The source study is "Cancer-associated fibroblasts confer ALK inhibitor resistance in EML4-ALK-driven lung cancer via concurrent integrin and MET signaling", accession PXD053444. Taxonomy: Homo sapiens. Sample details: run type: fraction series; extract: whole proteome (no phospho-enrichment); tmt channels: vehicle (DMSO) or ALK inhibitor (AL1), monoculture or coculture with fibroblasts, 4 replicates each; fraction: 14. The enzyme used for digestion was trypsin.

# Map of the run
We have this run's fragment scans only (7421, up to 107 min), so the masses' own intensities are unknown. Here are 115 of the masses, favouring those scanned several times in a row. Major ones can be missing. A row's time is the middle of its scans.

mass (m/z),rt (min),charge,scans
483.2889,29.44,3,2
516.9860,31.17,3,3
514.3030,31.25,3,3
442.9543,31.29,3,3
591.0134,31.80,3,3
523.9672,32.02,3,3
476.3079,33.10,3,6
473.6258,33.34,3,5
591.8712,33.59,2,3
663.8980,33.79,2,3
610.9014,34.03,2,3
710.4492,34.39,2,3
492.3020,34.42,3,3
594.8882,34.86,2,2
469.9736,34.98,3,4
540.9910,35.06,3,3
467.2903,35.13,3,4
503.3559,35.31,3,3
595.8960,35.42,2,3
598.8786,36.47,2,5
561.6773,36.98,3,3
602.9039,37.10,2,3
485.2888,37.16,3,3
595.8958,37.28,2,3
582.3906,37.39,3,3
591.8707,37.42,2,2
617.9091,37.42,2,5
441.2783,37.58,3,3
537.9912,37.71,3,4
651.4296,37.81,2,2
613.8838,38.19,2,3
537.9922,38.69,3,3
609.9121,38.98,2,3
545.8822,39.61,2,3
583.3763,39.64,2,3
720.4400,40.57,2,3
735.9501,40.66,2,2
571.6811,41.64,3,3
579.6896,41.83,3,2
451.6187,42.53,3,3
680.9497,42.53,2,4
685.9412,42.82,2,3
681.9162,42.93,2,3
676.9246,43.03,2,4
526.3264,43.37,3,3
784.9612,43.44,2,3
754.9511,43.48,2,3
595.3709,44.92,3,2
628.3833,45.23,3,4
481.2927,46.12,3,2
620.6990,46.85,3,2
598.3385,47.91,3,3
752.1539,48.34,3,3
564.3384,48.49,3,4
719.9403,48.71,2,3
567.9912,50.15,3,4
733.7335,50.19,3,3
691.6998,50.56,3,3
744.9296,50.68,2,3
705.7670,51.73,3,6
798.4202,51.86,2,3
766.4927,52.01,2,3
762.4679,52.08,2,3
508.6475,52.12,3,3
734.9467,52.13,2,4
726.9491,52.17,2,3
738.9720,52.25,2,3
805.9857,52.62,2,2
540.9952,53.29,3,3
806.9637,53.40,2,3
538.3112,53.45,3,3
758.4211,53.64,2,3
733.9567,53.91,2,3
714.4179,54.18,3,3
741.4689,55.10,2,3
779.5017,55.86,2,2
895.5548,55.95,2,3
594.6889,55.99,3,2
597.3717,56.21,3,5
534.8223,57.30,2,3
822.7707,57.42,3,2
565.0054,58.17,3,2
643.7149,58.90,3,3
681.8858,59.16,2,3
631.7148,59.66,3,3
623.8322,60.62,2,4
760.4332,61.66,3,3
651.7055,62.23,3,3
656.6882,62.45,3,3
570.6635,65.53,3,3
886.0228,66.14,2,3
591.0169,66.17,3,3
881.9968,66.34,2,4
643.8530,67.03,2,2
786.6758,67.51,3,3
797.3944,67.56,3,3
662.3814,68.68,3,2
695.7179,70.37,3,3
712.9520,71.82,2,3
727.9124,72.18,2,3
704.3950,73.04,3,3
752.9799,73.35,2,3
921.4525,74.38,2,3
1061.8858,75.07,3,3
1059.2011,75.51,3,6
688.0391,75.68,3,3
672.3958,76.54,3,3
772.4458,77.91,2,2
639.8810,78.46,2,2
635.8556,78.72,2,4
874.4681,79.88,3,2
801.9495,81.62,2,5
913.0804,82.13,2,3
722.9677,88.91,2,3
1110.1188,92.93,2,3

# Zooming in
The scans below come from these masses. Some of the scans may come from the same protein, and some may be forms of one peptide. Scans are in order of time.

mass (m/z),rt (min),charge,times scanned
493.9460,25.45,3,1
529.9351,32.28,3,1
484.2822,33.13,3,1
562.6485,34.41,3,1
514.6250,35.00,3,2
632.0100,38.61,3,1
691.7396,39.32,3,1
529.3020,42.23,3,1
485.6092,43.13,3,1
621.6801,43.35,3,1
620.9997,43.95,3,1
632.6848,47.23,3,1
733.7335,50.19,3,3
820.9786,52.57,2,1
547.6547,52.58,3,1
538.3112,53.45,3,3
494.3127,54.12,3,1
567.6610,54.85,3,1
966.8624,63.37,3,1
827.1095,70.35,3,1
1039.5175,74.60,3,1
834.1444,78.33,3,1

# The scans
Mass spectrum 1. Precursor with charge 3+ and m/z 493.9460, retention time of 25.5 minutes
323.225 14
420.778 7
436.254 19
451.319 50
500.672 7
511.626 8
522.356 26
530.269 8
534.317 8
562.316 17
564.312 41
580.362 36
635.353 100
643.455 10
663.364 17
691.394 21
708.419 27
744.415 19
Candidates, best first:
  [TMTpro]-MQAHQEK[TMTpro] | confident
Identified fragments:
b3	635.35
y1	451.32
b2	564.31
y2	580.36
y3	708.42
y3-NH3	691.39
b1	436.25

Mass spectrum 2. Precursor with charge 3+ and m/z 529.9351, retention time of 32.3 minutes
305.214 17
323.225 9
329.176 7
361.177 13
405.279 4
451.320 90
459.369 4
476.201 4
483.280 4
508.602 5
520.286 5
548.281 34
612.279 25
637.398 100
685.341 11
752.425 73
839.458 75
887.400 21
Candidates, best first:
  [TMTpro]-M[Oxidation]C[Carbamidomethyl]HSDWK[TMTpro] | confident
Identified fragments:
y2	637.40
y1	451.32
y4	839.46
y3	752.43
b2-CH4SO	548.28
b2	612.28
b5-CH4SO	887.40
whole tag	305.21
b3-CH4SO	685.34
precursor-CH4SO(3+)	508.60
b5(2+)	476.20

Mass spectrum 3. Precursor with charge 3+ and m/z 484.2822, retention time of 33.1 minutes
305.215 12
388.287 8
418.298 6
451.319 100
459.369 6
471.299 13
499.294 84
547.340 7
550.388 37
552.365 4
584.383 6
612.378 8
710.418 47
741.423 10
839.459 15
Candidates, best first:
  [TMTpro]-GHLEC[Carbamidomethyl]VK[TMTpro] | confident
Identified fragments:
y1	451.32
b2	499.29
y3	710.42
y2	550.39
y4	839.46
a2	471.30
whole tag	305.22
b4	741.42
b3	612.38
a3	584.38

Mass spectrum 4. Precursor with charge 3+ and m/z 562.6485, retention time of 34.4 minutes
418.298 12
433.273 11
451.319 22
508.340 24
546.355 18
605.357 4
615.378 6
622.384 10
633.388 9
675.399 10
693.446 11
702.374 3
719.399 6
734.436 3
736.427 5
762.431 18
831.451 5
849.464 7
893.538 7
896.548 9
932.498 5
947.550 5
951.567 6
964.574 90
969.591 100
Candidates, best first:
  [TMTpro]-LQSESTNNGK[TMTpro] | confident
Identified fragments:
y2	508.34
y1	451.32
b2	546.36
b4	762.43
b1	418.30
y3	622.38
b3	633.39
b5	849.46
b3-H2O	615.38
y4-NH3	719.40
y4	736.43
b5-H2O	831.45
b6-H2O	932.50
y3-NH3	605.36
a4	734.44

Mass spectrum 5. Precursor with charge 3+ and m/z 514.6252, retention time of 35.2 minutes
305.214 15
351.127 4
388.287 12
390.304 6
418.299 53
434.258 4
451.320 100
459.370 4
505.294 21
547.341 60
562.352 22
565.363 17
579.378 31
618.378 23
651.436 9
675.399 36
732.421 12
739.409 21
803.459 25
Candidates, best first:
  [TMTpro]-LEQQC[Carbamidomethyl]QK[TMTpro] | confident
Identified fragments:
y1	451.32
b2	547.34
b1	418.30
b3	675.40
y2	579.38
b4	803.46
y2-NH3	562.35
y3	739.41
whole tag	305.21
a1	390.30

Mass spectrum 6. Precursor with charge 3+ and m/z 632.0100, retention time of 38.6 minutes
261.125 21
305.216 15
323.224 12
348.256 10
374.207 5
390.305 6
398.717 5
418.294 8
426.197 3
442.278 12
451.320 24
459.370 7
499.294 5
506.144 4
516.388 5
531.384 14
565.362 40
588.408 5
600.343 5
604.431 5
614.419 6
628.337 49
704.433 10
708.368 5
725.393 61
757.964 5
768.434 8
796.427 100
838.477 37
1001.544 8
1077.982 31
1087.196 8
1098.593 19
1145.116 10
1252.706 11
Candidates, best first:
  [TMTpro]-HGEPAPYLC[Carbamidomethyl]NK[TMTpro] | confident
Identified fragments:
b5	796.43
b4	725.39
b3	628.34
y2	565.36
y4	838.48
y1	451.32
int(PY)	261.13
y6	1098.59
whole tag	305.22
b1	442.28
a5	768.43
y5	1001.54
a3	600.34
y3-NH3	708.37
int(PYL)	374.21
b2	499.29
b5(2+)	398.72

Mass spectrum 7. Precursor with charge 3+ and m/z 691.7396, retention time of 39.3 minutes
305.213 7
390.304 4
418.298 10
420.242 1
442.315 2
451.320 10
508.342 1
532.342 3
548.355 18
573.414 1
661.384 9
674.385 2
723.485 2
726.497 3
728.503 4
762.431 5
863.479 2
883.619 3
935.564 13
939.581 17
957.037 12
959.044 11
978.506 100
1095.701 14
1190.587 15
Candidates, best first:
  [TMTpro]-LNETTDPDK[TMTpro]K[TMTpro] | confident
Identified fragments:
b6	978.51
y4(2+)	548.36
b8	1190.59
y4	1095.70
b1	418.30
y1	451.32
b3	661.38
whole tag	305.21
b4	762.43
a1	390.30
b2	532.34
y2	883.62
b5	863.48
y2(2+)	442.32

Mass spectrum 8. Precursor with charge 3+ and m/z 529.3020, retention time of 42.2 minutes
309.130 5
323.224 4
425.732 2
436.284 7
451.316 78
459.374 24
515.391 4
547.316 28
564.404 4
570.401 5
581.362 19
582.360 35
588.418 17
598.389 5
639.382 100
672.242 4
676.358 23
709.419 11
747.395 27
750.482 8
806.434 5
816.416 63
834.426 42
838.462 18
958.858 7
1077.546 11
Candidates, best first:
  [TMTpro]-NQEASLGMK[TMTpro] | confident
Identified fragments:
y3	639.38
y1	451.32
b5-H2O	816.42
b5	834.43
y2	582.36
b2	547.32
b4	747.40
b3	676.36
a5	806.43

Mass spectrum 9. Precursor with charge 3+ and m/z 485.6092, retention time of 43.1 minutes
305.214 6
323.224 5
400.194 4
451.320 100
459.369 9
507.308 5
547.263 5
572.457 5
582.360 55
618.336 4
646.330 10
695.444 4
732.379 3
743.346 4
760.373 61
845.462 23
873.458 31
Candidates, best first:
  NERFVNLMK[TMTpro] | confident
Identified fragments:
y1	451.32
b6	760.37
y2	582.36
b7	873.46
a7	845.46
b5	646.33
whole tag	305.21
b4	547.26
a5	618.34
y3	695.44
b3	400.19
b6-NH3	743.35
a6	732.38

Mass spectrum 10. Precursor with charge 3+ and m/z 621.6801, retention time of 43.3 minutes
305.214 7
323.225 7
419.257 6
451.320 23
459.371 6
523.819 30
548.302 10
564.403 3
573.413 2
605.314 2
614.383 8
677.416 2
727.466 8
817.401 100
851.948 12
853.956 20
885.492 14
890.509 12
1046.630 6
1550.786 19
Candidates, best first:
  [TMTpro]-NEGPDYRLYK[TMTpro] | confident
Identified fragments:
b5	817.40
y5(2+)	523.82
y1	451.32
b2	548.30
y2	614.38
y3	727.47
whole tag	305.21
b1	419.26
y5	1046.63

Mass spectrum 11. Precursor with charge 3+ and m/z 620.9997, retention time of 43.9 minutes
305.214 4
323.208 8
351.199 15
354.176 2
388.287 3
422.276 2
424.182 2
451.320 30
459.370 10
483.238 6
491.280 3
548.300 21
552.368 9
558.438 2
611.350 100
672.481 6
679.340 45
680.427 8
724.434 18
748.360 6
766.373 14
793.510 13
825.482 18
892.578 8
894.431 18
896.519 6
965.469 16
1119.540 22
Candidates, best first:
  [TMTpro]-GEGMSQAATIC[Carbamidomethyl]K[TMTpro] | confident
Identified fragments:
y2	611.35
b4	679.34
y1	451.32
b9-H2O	1119.54
b3	548.30
y4	825.48
y3	724.43
b6	894.43
b7	965.47
b5	766.37
y5	896.52
b5-H2O	748.36
whole tag	305.21
b2	491.28

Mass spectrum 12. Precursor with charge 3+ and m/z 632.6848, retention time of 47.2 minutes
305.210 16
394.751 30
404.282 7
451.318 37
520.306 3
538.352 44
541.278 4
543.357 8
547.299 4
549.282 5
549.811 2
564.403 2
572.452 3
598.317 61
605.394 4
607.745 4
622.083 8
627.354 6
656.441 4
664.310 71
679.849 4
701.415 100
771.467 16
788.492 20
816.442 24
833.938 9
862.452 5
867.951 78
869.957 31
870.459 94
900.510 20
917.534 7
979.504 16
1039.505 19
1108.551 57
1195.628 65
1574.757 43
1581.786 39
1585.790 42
Candidates, best first:
  [TMTpro]-VRIDEYDYSK[TMTpro] | confident
Identified fragments:
y3	701.42
b7	1195.63
b7(2+)	598.32
y6	1108.55
y2	538.35
y1	451.32
b4(2+)	394.75
y4	816.44
b4	788.49
b5-NH3	900.51
b4-NH3	771.47
y5	979.50
b2-NH3	543.36
b5	917.53
b1	404.28
b8(2+)	679.85
b3-NH3	656.44

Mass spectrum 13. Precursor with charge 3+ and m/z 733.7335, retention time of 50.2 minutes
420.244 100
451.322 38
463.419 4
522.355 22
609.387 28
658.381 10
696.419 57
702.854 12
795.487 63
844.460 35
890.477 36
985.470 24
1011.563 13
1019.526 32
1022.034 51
Candidates, best first:
  [TMTpro]-DVRWPTETDVSSAK[TMTpro] | confident
Identified fragments:
b1	420.24
y5	795.49
y4	696.42
y1	451.32
y13(2+)	890.48
b4-NH3	844.46
y3	609.39
y2	522.36
y7	1011.56
b9(2+)	702.85
b3-NH3	658.38

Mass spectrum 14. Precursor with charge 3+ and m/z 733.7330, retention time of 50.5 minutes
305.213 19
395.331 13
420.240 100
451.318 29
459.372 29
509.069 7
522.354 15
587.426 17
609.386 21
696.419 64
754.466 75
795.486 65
The same precursor as scan 13 and at about the same time. Recurring here: that scan's b1, y1, y2, y3, y4 and y5.
Candidates, best first:
  [TMTpro]-DVRWPTETDVSSAK[TMTpro] | fairly confident
Identified fragments:
b1	420.24
y5	795.49
y4	696.42
y1	451.32
y3	609.39
whole tag	305.21
y2	522.35

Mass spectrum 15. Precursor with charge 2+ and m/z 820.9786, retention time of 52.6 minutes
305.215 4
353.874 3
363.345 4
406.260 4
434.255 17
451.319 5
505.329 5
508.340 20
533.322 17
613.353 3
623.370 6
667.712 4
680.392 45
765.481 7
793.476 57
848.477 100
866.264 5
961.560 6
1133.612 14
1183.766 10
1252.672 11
Candidates, best first:
  [TMTpro]-EVFIPQDGK[TMTpro] | confident
Identified fragments:
y5	848.48
b4	793.48
b3	680.39
y2	508.34
b2	533.32
b1	434.26
b7	1133.61
a4	765.48
y6	961.56
y3	623.37
y1	451.32
a2	505.33
whole tag	305.22
a1	406.26

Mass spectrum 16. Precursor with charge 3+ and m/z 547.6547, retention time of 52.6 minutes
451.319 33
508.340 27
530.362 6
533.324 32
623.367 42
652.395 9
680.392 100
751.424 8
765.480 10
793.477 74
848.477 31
The same neutral mass as scan 15, in a different charge state and at about the same time. Shared peaks include that scan's b2, b3, b4, y1, y2, y3 and y5.
Candidates, best first:
  [TMTpro]-EVFIPQDGK[TMTpro] | confident
Identified fragments:
b3	680.39
b4	793.48
y3	623.37
y1	451.32
b2	533.32
y5	848.48
y2	508.34
a4	765.48
a3	652.40
y4	751.42

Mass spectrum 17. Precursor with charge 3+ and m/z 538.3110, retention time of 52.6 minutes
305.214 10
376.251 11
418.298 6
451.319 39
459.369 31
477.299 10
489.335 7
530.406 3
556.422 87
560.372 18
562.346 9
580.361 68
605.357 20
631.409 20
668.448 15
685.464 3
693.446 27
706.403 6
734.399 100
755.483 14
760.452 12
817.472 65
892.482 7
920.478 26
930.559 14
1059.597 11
Candidates, best first:
  [TMTpro]-ATQEWLEK[TMTpro] | confident
Identified fragments:
b4	734.40
y2	580.36
y1	451.32
y3	693.45
b5	920.48
b3	605.36
b1	376.25
b2	477.30
whole tag	305.21
y2-H2O	562.35
a5	892.48
a4	706.40

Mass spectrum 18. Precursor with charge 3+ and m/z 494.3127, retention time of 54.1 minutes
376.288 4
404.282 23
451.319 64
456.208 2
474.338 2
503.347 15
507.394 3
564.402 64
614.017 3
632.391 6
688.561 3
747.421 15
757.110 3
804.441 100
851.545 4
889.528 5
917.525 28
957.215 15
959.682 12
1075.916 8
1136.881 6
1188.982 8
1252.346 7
Candidates, best first:
  [TMTpro]-VVEDGILK[TMTpro] | confident
Identified fragments:
b5	804.44
y1	451.32
y2	564.40
b6	917.53
b1	404.28
b2	503.35
b4	747.42
b3	632.39
a6	889.53
a1	376.29

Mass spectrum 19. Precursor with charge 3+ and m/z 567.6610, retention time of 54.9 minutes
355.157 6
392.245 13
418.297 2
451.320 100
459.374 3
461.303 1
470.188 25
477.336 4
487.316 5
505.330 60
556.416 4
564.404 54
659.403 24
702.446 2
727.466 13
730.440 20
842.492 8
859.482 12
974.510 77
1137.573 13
Candidates, best first:
  [TMTpro]-SLPGAEDYIK[TMTpro] | confident
Identified fragments:
y1	451.32
b7	974.51
b2	505.33
y2	564.40
int(PGAED)	470.19
b4	659.40
b5	730.44
y3	727.47
b8	1137.57
b1	392.25
b6	859.48
y4	842.49
b2-H2O	487.32
a2	477.34
a5	702.45

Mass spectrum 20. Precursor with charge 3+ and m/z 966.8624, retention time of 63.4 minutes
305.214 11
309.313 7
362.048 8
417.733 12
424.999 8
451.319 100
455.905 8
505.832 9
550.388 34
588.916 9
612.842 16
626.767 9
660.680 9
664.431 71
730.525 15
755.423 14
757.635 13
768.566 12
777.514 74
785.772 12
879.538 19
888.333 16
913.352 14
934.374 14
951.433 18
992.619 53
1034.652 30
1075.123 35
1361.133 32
Candidates, best first:
  [TMTpro]-RVTFALPDDAETEDTGVLNVK[TMTpro] | fairly confident
Identified fragments:
y1	451.32
y4	777.51
y3	664.43
b6	992.62
y2	550.39
y7	1034.65
b5	879.54
whole tag	305.21

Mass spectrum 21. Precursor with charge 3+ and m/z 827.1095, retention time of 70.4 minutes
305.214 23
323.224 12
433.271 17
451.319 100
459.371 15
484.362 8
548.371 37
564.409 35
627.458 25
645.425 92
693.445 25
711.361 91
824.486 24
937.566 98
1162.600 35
Candidates, best first:
  [TMTpro]-QYDAGRDGFIDLMELK[TMTpro] | fairly confident
Identified fragments:
y1	451.32
y5	937.57
b3	711.36
y3	693.45
y4	824.49
whole tag	305.21
b1	433.27

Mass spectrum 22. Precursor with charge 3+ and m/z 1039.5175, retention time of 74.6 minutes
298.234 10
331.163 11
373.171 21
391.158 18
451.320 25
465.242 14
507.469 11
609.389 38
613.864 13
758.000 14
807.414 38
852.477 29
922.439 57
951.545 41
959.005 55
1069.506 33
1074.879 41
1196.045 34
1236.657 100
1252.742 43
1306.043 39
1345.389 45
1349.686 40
Candidates, best first:
  [TMTpro]-C[Carbamidomethyl]WGVDFQLGSDVPDPGMVNEGTK[TMTpro] | fairly confident
Identified fragments:
y9	1236.66
b5	922.44
y6	951.55
y3	609.39
b4	807.41
b6	1069.51
y5	852.48
y1	451.32
int(LGSD)	373.17
b1	465.24

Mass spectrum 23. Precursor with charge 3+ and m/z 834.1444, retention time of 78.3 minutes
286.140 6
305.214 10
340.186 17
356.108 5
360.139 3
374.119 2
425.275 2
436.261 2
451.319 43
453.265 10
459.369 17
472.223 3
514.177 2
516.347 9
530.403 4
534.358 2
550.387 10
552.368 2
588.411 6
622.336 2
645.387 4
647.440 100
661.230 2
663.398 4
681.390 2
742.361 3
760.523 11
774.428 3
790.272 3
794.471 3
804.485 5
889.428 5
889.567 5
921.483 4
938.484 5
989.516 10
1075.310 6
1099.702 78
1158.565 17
Candidates, best first: unassigned

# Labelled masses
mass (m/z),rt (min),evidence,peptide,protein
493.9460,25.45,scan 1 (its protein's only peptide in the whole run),[TMTpro]-MQAHQEK[TMTpro],ITPRIP (rests on one peptide)
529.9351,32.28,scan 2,[TMTpro]-M[Oxidation]C[Carbamidomethyl]HSDWK[TMTpro],COL1A1
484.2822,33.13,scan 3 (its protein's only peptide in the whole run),[TMTpro]-GHLEC[Carbamidomethyl]VK[TMTpro],KIDINS220 (rests on one peptide)
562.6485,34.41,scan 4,[TMTpro]-LQSESTNNGK[TMTpro],MTREX
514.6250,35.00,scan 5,[TMTpro]-LEQQC[Carbamidomethyl]QK[TMTpro],NUMA1 (or a close relative)
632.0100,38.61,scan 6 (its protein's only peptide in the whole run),[TMTpro]-HGEPAPYLC[Carbamidomethyl]NK[TMTpro],TPST1 (rests on one peptide)
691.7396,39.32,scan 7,[TMTpro]-LNETTDPDK[TMTpro]K[TMTpro],CARS1
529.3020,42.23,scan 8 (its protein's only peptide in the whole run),[TMTpro]-NQEASLGMK[TMTpro],SPATS2L (rests on one peptide)
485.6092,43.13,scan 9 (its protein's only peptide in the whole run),NERFVNLMK[TMTpro],CUL4A (rests on one peptide)
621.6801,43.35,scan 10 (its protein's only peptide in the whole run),[TMTpro]-NEGPDYRLYK[TMTpro],PLEKHA5 (rests on one peptide)
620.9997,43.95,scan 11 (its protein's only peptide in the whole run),[TMTpro]-GEGMSQAATIC[Carbamidomethyl]K[TMTpro],FAH (rests on one peptide)
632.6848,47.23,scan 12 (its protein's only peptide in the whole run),[TMTpro]-VRIDEYDYSK[TMTpro],SDHA (rests on one peptide)
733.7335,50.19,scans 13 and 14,[TMTpro]-DVRWPTETDVSSAK[TMTpro],MAP4
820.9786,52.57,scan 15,[TMTpro]-EVFIPQDGK[TMTpro],CARS1
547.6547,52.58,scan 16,[TMTpro]-EVFIPQDGK[TMTpro],CARS1
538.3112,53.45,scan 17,[TMTpro]-ATQEWLEK[TMTpro],NUMA1
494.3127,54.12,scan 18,[TMTpro]-VVEDGILK[TMTpro],CTNNA1
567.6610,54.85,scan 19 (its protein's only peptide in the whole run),[TMTpro]-SLPGAEDYIK[TMTpro],CRTAP (rests on one peptide)
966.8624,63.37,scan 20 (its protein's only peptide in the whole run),[TMTpro]-RVTFALPDDAETEDTGVLNVK[TMTpro],MPHOSPH10 (rests on one peptide)
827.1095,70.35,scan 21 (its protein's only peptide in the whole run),[TMTpro]-QYDAGRDGFIDLMELK[TMTpro],EFHD2 (or a close relative) (rests on one peptide)
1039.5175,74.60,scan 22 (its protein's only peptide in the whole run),[TMTpro]-C[Carbamidomethyl]WGVDFQLGSDVPDPGMVNEGTK[TMTpro],ADAM9 (rests on one peptide)
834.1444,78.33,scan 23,unknown,-

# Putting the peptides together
- Scans 5 and 17: 2 peptides of Nuclear mitotic apparatus protein 1 (NUMA1, Q14980). These scans cover residues 351-358 and 1132-1138 of its 2115 residues. 1 of the peptides could also come from a close relative.
- Scans 7, 15 and 16: 2 peptides of Cysteine--tRNA ligase, cytoplasmic (CARS1, P49589). These scans cover residues 40-48 and 140-149 of its 748 residues.